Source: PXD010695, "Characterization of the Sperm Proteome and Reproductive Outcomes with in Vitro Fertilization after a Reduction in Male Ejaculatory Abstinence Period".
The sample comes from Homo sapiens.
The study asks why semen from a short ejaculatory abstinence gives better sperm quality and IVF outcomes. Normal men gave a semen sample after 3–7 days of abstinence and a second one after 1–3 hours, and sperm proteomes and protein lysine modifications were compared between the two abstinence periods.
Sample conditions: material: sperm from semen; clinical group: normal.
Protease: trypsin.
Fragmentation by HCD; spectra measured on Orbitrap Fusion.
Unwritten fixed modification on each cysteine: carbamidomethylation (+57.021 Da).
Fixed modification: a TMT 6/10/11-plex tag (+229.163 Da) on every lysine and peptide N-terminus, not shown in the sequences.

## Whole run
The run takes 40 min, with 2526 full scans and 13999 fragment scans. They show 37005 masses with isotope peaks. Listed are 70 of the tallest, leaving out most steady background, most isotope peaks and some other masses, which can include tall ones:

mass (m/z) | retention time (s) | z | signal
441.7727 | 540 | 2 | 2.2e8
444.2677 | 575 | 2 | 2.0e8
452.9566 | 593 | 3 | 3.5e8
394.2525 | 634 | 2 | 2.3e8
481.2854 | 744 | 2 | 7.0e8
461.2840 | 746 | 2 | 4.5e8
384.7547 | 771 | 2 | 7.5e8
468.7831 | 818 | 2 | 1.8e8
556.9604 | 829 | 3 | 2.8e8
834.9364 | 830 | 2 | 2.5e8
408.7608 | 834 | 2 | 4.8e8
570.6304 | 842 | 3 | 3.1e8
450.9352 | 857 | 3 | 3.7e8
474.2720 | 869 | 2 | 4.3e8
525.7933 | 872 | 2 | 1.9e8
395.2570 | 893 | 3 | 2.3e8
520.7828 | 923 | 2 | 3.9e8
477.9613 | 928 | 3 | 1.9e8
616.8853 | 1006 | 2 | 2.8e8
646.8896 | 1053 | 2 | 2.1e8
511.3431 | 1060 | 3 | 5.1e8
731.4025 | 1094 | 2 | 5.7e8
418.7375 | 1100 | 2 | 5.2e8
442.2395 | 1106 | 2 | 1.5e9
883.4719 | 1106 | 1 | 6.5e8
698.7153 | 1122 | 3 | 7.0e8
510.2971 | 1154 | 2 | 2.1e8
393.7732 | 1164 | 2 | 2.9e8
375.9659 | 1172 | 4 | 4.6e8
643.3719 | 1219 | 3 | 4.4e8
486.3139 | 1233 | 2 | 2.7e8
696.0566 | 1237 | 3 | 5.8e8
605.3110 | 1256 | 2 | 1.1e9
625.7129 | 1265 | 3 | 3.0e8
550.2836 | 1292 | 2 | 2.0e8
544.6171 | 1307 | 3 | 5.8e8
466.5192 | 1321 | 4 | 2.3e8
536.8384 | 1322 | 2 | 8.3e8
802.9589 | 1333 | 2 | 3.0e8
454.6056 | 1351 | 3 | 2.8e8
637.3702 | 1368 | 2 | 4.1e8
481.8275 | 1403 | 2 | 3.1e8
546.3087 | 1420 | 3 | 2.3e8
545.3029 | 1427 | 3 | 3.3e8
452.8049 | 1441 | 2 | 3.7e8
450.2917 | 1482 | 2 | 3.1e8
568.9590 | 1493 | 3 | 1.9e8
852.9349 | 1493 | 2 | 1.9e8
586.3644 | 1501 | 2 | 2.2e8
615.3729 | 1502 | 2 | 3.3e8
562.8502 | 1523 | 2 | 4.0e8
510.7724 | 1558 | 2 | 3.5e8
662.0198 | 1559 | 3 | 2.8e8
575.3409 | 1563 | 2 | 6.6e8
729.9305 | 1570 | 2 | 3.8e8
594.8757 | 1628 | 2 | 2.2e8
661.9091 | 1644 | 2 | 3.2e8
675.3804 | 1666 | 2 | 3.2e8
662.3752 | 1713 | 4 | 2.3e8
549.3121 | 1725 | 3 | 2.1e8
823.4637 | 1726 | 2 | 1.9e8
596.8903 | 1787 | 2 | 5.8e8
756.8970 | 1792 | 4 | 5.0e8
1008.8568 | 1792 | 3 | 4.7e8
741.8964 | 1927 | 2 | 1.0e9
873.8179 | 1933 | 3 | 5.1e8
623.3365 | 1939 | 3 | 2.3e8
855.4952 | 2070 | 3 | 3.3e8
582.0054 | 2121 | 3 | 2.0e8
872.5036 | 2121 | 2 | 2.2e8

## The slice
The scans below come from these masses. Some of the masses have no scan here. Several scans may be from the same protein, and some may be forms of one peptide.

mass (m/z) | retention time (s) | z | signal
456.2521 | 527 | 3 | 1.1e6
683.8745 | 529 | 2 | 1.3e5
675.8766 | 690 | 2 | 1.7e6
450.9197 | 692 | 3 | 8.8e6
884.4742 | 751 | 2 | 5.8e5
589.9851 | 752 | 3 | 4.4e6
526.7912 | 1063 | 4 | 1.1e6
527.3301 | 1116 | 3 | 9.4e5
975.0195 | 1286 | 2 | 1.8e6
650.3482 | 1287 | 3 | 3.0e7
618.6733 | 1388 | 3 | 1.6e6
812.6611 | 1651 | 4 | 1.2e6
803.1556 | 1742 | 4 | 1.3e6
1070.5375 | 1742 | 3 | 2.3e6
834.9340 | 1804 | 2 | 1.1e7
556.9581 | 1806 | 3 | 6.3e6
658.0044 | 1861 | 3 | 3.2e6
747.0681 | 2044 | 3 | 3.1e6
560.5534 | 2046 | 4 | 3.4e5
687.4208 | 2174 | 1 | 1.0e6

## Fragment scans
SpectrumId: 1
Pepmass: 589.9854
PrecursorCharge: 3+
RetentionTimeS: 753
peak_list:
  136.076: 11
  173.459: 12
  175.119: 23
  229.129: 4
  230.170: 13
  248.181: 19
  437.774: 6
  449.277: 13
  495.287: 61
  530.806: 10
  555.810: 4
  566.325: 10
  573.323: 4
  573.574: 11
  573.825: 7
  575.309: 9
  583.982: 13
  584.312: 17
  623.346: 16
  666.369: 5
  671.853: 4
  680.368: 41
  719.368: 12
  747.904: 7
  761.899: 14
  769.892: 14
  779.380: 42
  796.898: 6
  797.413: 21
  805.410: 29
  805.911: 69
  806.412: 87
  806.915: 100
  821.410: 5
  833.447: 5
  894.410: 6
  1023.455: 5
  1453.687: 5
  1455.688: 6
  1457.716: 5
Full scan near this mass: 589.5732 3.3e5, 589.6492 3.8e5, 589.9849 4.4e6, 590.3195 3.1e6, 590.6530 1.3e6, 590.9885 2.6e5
Fragment assignments: {"b5 2+": 495.287, "y7": 779.380, "b9 2+": 680.368, "y1": 175.119, "b11 2+": 797.413, "prec-NH3 3+": 584.312, "b8 2+": 623.346, "b10 2+": 761.899, "whole tag": 230.170, "prec-H2O 3+": 583.982, "y11 2+": 719.368, "imm Y": 136.076, "b7 2+": 566.325, "b6 2+": 530.806, "b4 2+": 437.774, "y8": 894.410, "y9": 1023.455, "y2-NH3": 229.129, "b9-NH3 2+": 671.853}
Match: TGKEDAANNYAR
Estimated probability: 99%
Lower-ranked matches: nothing close
From: Tubulin alpha-3C chain (TUBA3C, P0DPH7) (or a close relative)

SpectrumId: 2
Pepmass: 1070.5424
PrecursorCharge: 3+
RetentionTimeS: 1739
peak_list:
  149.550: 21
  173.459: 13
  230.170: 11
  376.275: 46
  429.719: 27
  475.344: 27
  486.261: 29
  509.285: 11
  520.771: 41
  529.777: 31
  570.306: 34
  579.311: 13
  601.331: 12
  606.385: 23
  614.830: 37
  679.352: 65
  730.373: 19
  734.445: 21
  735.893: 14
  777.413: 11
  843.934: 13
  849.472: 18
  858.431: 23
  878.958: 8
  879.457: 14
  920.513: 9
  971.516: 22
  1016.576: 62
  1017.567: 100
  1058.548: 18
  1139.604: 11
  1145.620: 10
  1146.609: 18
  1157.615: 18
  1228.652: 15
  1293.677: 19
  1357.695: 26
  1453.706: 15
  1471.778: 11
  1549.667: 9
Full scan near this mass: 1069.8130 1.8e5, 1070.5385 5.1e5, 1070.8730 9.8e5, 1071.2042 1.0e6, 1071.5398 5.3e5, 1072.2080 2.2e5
Fragment assignments: {"y7": 1017.567, "b10 2+": 679.352, "y1": 376.275, "b7-H2O 2+": 520.771, "b9 2+": 614.830, "b8-H2O 2+": 570.306, "b7 2+": 529.777, "b6 2+": 486.261, "b5 2+": 429.719, "y2": 475.344, "b10": 1357.695, "b5": 858.431, "y3": 606.385, "b6": 971.516, "y4": 734.445, "b4": 730.373, "y9": 1293.677, "b7": 1058.548, "y8": 1146.609, "b8": 1157.615, "y5": 849.472, "b9": 1228.652, "y10": 1453.706, "b14 2+ M+1": 879.457, "b11 2+": 735.893, "b8 2+": 579.311, "b3": 601.331, "b12-H2O 2+": 777.413, "y7 2+": 509.285, "whole tag": 230.170, "b8-H2O": 1139.604, "y6": 920.513, "b14 2+": 878.958}
Match: AYHEQLSVAEITNACFEPAN(deam)QMVK
Estimated probability: 98%
Lower-ranked matches: nothing close
From: Tubulin alpha-3C chain (TUBA3C, P0DPH7) (or a close relative)

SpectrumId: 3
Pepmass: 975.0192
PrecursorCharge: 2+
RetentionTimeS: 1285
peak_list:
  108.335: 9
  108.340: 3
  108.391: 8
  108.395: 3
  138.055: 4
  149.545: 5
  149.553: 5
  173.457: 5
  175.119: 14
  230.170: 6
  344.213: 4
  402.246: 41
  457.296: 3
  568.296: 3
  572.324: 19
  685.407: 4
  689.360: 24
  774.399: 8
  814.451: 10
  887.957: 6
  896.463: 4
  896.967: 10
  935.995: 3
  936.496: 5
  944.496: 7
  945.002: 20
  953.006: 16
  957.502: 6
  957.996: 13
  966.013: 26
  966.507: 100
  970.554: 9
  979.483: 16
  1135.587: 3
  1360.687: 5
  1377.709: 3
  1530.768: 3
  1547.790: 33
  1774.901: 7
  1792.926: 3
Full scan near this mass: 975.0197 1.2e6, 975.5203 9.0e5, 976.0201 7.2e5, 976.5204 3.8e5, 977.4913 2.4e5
Fragment assignments: {"prec-NH3 2+": 966.507, "y3": 402.246, "b11": 1547.790, "prec-H2O 2+": 966.013, "y11 2+": 689.360, "b3": 572.324, "y8": 979.483, "y1": 175.119, "b5": 814.451, "b6": 970.554, "b11 2+": 774.399, "b13": 1774.901, "b13 2+": 887.957, "whole tag": 230.170, "y11-NH3": 1360.687, "b1": 344.213, "b4": 685.407, "b11-NH3": 1530.768, "b2": 457.296, "y11": 1377.709, "y9": 1135.587, "y9 2+": 568.296}
Match: NLDIERPTYTN(deam)LNR
Estimated probability: 99%
Lower-ranked matches: nothing close
From: Tubulin alpha-3C chain (TUBA3C, P0DPH7) (or a close relative)

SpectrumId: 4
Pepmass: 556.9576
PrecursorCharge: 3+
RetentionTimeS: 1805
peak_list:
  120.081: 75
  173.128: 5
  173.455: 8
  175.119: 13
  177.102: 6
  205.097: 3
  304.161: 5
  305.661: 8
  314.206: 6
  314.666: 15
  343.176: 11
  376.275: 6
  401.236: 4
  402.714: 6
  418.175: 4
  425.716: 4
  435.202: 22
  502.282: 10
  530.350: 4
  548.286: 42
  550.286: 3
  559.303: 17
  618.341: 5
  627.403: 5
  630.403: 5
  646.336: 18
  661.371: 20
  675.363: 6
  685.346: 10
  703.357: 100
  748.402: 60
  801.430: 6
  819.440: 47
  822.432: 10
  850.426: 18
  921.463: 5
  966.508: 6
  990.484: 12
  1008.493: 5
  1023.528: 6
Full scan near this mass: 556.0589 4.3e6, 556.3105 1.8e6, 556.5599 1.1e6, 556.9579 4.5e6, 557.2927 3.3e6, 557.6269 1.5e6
Fragment assignments: {"b7": 703.357, "imm F": 120.081, "y6": 748.402, "y7": 819.440, "y4": 548.286, "y3": 435.202, "y5": 661.371, "b6": 646.336, "b8": 850.426, "b5": 559.303, "y1": 175.119, "b10-H2O": 990.484, "b4": 502.282, "b7-H2O": 685.346, "a8": 822.432, "int(SLL)": 314.206, "a7": 675.363, "int(GF-CO)": 177.102, "y8": 966.508, "y9": 1023.528, "y7-H2O": 801.430, "b10": 1008.493, "a6": 618.341, "y2": 304.161, "b9": 921.463, "y3-NH3": 418.175, "b3": 401.236, "int(GF)": 205.097}
Match: GGGTGSGFASLLMER
Estimated probability: 99%
Lower-ranked matches: nothing close
From: Tubulin alpha-3C chain (TUBA3C, P0DPH7) (or a close relative)

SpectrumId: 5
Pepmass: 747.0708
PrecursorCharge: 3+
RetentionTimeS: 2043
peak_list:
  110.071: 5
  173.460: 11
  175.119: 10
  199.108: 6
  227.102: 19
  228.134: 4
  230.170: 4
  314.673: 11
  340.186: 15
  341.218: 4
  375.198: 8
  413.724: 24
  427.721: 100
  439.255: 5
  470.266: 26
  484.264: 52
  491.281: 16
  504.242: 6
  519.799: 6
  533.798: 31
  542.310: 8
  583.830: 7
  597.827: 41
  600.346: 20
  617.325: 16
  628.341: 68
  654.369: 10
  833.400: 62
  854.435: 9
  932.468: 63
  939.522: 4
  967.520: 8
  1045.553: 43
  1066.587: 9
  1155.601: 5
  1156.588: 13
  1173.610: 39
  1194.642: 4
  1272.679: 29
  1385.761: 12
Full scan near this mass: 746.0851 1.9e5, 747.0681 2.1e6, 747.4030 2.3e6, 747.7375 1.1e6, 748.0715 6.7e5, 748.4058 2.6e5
Fragment assignments: {"b5 2+": 427.721, "b3": 628.341, "y8": 932.468, "y7": 833.400, "b6 2+": 484.264, "y9": 1045.553, "b8 2+": 597.827, "y10": 1173.610, "b7 2+": 533.798, "y11": 1272.679, "a3": 600.346, "int(PE)": 227.102, "b2": 491.281, "y5": 617.325, "int(PEI)": 340.186, "y10-NH3": 1156.588, "y12": 1385.761, "b3 2+": 314.673, "b9 2+": 654.369, "y1": 175.119, "b5": 854.435, "b7": 1066.587, "y3": 375.198, "b6": 967.520, "int(PE-CO)": 199.108, "y4": 504.242, "y10-H2O": 1155.601, "int(PEIV)": 439.255, "imm H": 110.071, "whole tag": 230.170, "int(IVQ)": 341.218, "int(VQ)": 228.134, "b8": 1194.642, "a6": 939.522}
Match: FNHPEIVQLVSELEAER
Estimated probability: 99%
Lower-ranked matches: nothing close
From: 5'-deoxynucleotidase HDDC2 (HDDC2, Q7Z4H3)

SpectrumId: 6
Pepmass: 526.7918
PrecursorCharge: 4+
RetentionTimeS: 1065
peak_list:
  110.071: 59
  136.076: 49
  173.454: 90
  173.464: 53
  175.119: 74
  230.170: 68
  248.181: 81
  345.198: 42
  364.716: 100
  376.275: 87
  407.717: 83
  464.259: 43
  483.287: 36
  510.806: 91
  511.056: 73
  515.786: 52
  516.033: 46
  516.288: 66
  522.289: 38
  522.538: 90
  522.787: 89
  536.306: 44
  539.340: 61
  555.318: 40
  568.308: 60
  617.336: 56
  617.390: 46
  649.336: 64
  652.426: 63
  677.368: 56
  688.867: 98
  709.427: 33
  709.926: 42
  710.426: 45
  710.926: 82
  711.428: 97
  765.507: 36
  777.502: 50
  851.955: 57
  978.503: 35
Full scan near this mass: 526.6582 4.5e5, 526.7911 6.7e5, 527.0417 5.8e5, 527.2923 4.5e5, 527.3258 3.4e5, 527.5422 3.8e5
Fragment assignments: {"b4 2+": 364.716, "y11 2+": 688.867, "prec-NH3 4+": 522.538, "prec-NH3 4+ M+1": 522.787, "y1": 175.119, "whole tag": 230.170, "y4": 516.288, "b12 3+": 568.308, "b12 2+": 851.955, "y5": 617.336, "imm Y": 136.076, "b7-NH3 2+": 555.318, "prec-H2O 4+": 522.289, "b2-NH3": 483.287, "y8": 978.503}
Match: RNLDIERPTYTNLNR
Estimated probability: 90%
Lower-ranked matches: nothing close
From: Tubulin alpha-3C chain (TUBA3C, P0DPH7) (or a close relative)

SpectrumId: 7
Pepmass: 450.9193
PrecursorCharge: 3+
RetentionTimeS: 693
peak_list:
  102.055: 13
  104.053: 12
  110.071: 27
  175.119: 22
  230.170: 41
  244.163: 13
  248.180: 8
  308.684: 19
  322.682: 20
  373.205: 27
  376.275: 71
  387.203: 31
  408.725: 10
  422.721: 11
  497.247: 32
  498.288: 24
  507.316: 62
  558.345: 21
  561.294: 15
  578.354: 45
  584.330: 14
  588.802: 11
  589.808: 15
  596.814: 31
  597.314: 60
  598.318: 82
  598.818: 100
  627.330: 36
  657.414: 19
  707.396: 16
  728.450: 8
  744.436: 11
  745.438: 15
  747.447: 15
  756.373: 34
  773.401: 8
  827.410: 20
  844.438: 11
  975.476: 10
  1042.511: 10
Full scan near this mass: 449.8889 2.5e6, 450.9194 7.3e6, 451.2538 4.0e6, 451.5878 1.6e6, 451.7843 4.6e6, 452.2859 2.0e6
Fragment assignments: {"y1": 376.275, "y2": 507.316, "y3": 578.354, "whole tag": 230.170, "b3-NH3": 627.330, "b4-NH3": 756.373, "b4 2+": 387.203, "b2-NH3": 498.288, "b5-NH3": 827.410, "b3 2+": 322.682, "y4": 707.396, "imm E": 102.055, "imm M": 104.053, "b5 2+": 422.721, "b5": 844.438, "b6": 975.476, "b4": 773.401}
Match: REEEAMK
Estimated probability: 99%
Lower-ranked matches: nothing close
From: 5'-deoxynucleotidase HDDC2 (HDDC2, Q7Z4H3)

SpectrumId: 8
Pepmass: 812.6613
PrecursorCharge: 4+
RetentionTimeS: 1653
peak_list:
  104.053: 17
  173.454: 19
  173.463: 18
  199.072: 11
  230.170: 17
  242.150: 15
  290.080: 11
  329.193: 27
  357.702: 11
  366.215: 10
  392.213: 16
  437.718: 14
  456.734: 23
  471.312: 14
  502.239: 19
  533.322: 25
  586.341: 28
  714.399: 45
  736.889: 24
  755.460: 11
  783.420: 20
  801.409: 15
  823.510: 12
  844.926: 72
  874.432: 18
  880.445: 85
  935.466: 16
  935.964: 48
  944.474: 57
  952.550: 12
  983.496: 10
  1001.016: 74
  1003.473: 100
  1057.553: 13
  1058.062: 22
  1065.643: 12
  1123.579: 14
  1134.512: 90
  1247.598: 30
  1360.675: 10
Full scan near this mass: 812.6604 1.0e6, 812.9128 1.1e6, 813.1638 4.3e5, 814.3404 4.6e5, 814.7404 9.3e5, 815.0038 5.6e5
Fragment assignments: {"b6": 1003.473, "b7": 1134.512, "y13 2+": 880.445, "y15 2+": 1001.016, "y12 2+": 844.926, "y14 2+": 944.474, "y14-NH3 2+": 935.964, "b4": 714.399, "b8": 1247.598, "b3": 586.341, "y3": 329.193, "y7 2+": 533.322, "y10 2+": 736.889, "y16 2+ M+1": 1058.062, "b5": 874.432, "whole tag": 230.170, "imm M": 104.053, "y14-H2O 2+": 935.466, "y11 2+": 801.409, "int(LQ)": 242.150, "b2": 471.312, "y16 2+": 1057.553, "y6": 952.550, "y5": 823.510, "y7": 1065.643, "int(CE)": 290.080, "b9": 1360.675}
Match: QLDQCEMILQASEYEDLEHKPGR
Estimated probability: 99%
Lower-ranked matches: nothing close
From: 5'-deoxynucleotidase HDDC2 (HDDC2, Q7Z4H3)

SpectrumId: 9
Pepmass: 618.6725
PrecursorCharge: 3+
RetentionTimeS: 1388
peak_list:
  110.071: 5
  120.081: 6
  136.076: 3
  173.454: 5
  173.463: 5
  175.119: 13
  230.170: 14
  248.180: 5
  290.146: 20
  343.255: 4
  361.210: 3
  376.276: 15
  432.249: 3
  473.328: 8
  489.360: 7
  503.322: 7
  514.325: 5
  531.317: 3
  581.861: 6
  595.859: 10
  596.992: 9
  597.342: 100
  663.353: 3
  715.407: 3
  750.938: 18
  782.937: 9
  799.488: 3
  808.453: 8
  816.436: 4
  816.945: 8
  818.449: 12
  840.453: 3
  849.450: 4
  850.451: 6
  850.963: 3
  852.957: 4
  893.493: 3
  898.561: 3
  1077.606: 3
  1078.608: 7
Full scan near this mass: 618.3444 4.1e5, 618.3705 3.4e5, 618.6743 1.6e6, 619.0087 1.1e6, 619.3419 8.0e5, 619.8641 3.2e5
Fragment assignments: {"prec-CH4SO 3+": 597.342, "y2": 290.146, "whole tag": 230.170, "y1": 175.119, "b10 2+": 782.937, "a3": 503.322, "b6-CH4SO": 816.436, "b3": 531.317, "b11 2+": 840.453, "b2": 432.249, "b1": 361.210}
Match: MAVMAM(ox)VIKDDR
Estimated probability: 50%
Lower-ranked matches: MAVM(ox)AMVIKDDR - 40%
The site of the modification is ambiguous.
From: 5'-deoxynucleotidase HDDC2 (HDDC2, Q7Z4H3)

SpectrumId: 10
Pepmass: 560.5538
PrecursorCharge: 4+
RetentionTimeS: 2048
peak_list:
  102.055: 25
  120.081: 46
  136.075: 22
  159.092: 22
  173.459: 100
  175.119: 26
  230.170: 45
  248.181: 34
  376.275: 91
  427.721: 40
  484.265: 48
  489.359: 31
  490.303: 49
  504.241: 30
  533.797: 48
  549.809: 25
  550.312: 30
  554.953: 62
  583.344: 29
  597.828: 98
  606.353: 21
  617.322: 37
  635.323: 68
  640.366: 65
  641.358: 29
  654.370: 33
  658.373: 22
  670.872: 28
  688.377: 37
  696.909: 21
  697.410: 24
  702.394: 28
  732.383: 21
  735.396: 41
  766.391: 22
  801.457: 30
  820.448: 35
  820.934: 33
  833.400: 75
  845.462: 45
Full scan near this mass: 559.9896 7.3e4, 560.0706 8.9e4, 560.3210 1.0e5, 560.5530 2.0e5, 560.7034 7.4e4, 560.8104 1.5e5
Same neutral mass as scan 5, at another charge and at about the same time. Shared peaks include that scan's b6 2+, b7 2+, b8 2+, b9 2+, y1, y4, y5 and y7.
Fragment assignments: {"b8 2+": 597.828, "y7": 833.400, "b7 2+": 533.797, "b6 2+": 484.265, "imm F": 120.081, "whole tag": 230.170, "b5 2+": 427.721, "y5": 617.322, "b9 2+": 654.370, "y4": 504.241, "y1": 175.119, "imm E": 102.055}
Match: FNHPEIVQLVSELEAER
Estimated probability: 99%
Lower-ranked matches: nothing close
From: 5'-deoxynucleotidase HDDC2 (HDDC2, Q7Z4H3)

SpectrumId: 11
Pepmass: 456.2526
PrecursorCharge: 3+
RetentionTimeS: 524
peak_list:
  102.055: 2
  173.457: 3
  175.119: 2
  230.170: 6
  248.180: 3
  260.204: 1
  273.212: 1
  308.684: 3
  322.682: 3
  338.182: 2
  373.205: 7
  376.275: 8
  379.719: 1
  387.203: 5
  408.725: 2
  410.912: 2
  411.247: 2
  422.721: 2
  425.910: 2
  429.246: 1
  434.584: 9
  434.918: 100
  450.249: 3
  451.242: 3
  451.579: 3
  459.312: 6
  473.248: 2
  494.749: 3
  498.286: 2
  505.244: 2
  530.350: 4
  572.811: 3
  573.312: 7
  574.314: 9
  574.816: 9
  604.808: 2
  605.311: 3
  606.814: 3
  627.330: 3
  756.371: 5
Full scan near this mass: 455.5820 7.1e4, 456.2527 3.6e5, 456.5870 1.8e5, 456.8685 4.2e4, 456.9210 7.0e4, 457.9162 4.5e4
Compared with scan 7, this peptide measures about 16.00 Da heavier. Shared peaks include that scan's b3 2+, b4 2+, b5 2+ and y1.
Fragment assignments: {"prec-CH4SO 3+": 434.918, "y1": 376.275, "y2-CH4SO": 459.312, "whole tag": 230.170, "b4-NH3": 756.371, "b4 2+": 387.203, "y3-CH4SO": 530.350, "b3-NH3": 627.330, "prec-H2O 3+": 450.249, "b3 2+": 322.682, "imm E": 102.055, "b5 2+": 422.721, "b2-NH3": 498.286}
Match: REEEAM(ox)K
Estimated probability: 90%
Lower-ranked matches: nothing close
From: 5'-deoxynucleotidase HDDC2 (HDDC2, Q7Z4H3)

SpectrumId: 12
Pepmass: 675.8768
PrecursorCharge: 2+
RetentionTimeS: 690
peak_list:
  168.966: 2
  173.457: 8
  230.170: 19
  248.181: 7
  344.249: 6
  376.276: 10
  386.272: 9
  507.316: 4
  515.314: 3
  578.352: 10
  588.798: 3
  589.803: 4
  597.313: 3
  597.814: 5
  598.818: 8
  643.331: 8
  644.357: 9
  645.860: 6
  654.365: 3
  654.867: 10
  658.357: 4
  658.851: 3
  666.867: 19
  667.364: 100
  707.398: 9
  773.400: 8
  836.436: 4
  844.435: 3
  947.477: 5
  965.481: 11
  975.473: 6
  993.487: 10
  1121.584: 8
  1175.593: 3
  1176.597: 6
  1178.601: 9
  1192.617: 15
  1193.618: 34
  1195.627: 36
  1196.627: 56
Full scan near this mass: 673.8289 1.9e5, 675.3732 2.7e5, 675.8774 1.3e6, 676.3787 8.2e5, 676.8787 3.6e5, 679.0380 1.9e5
The same neutral mass as scan 7, in a different charge state and at about the same time. Recurring here: scan 7's b4, b5, b6, y1, y2, y3 and y4.
Fragment assignments: {"prec-NH3 2+": 667.364, "whole tag": 230.170, "prec-H2O 2+": 666.867, "y6": 965.481, "y3": 578.352, "y1": 376.276, "b1": 386.272, "y4": 707.398, "b3": 644.357, "b4": 773.400, "b6": 975.473, "y6-H2O": 947.477, "y2": 507.316, "y5": 836.436, "b2": 515.314, "b5": 844.435}
Match: REEEAMK
Estimated probability: 99%
Lower-ranked matches: nothing close
From: 5'-deoxynucleotidase HDDC2 (HDDC2, Q7Z4H3)

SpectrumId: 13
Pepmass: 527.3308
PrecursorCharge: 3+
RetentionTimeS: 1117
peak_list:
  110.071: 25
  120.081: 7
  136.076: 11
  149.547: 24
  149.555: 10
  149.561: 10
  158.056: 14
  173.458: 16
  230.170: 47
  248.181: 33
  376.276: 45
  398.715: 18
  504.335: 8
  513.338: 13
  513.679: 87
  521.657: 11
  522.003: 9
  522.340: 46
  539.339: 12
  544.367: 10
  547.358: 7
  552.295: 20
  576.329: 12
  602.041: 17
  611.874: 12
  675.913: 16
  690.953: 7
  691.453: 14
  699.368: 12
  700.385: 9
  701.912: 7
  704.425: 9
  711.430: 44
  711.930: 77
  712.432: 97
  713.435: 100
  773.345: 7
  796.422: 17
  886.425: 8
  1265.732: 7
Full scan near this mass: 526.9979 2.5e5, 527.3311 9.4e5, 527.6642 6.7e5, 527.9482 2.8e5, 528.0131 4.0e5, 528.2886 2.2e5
Fragment assignments: {"whole tag": 230.170, "y1": 376.276, "y6 2+": 611.874, "prec-NH3 3+": 521.657, "b4": 700.385, "imm F": 120.081, "y5 2+": 547.358}
Match: QENVFKK
Estimated probability: 90%
Lower-ranked matches: nothing close
From: Agrin (AGRN, O00468)

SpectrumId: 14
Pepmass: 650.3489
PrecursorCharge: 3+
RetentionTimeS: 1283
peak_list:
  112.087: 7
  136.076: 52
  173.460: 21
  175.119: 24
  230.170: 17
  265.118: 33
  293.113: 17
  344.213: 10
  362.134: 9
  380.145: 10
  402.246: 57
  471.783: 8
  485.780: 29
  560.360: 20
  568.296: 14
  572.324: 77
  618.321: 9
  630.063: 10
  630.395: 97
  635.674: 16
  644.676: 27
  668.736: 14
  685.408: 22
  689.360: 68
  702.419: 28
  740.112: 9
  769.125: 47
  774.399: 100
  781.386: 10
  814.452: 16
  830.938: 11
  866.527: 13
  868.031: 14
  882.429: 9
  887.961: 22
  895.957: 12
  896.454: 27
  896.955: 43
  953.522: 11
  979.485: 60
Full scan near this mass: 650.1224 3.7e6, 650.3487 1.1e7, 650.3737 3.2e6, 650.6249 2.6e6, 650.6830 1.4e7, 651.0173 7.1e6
The same neutral mass as scan 3, at another charge and at about the same time. The peaks in common include that scan's b5, b11 2+, b13 2+, y1, y3, y8, y9 2+ and y11 2+.
Fragment assignments: {"b11 2+": 774.399, "b3": 572.324, "y11 2+": 689.360, "y8": 979.485, "y3": 402.246, "imm Y": 136.076, "int(TY)": 265.118, "b6 2+": 485.780, "prec-NH3 3+": 644.676, "y1": 175.119, "b13 2+": 887.961, "b4": 685.408, "whole tag": 230.170, "b5": 814.452, "y9 2+": 568.296, "b12 2+": 830.938, "b6-NH3": 953.522, "b1": 344.213, "y6": 781.386, "int(YTN(deam))": 380.145, "int(YTN(deam)-H2O)": 362.134, "y5": 618.321, "y7": 882.429, "imm R-NH3": 112.087}
Match: NLDIERPTYTN(deam)LNR
Estimated probability: 99%
Lower-ranked matches: nothing close
From: Tubulin alpha-3C chain (TUBA3C, P0DPH7) (or a close relative)

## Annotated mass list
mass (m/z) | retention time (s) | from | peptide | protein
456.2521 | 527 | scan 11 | REEEAM(ox)K | HDDC2
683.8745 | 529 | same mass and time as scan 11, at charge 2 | REEEAM(ox)K | HDDC2
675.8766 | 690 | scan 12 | REEEAMK | HDDC2
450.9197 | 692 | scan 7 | REEEAMK | HDDC2
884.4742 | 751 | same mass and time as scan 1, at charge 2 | TGKEDAANNYAR | TUBA3C (or a close relative)
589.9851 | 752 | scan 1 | TGKEDAANNYAR | TUBA3C (or a close relative)
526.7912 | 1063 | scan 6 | RNLDIERPTYTNLNR | TUBA3C (or a close relative)
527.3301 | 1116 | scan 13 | QENVFKK | AGRN
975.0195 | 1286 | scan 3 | NLDIERPTYTN(deam)LNR | TUBA3C (or a close relative)
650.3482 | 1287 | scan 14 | NLDIERPTYTN(deam)LNR | TUBA3C (or a close relative)
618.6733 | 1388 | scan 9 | MAVMAM(ox)VIKDDR (site uncertain) | HDDC2
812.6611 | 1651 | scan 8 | QLDQCEMILQASEYEDLEHKPGR | HDDC2
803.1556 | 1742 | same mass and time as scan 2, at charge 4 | AYHEQLSVAEITNACFEPAN(deam)QMVK | TUBA3C (or a close relative)
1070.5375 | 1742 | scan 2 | AYHEQLSVAEITNACFEPAN(deam)QMVK | TUBA3C (or a close relative)
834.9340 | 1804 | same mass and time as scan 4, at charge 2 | GGGTGSGFASLLMER | TUBA3C (or a close relative)
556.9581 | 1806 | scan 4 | GGGTGSGFASLLMER | TUBA3C (or a close relative)
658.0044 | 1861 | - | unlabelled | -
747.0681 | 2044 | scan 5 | FNHPEIVQLVSELEAER | HDDC2
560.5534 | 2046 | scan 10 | FNHPEIVQLVSELEAER | HDDC2
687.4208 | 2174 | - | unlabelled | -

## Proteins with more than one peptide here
- Scans 1, 2, 3, 4, 6 and 14: 5 peptides of Tubulin alpha-3C chain (TUBA3C, P0DPH7). These scans cover residues 94-105, 142-156, 215-229 and 281-304 of its 450 residues. Each could also come from a close relative.
- Scans 5, 7, 8, 9, 10, 11 and 12: 4 peptides of 5'-deoxynucleotidase HDDC2 (HDDC2, Q7Z4H3). These scans cover residues 53-64, 101-107, 141-163 and 175-191 of its 204 residues.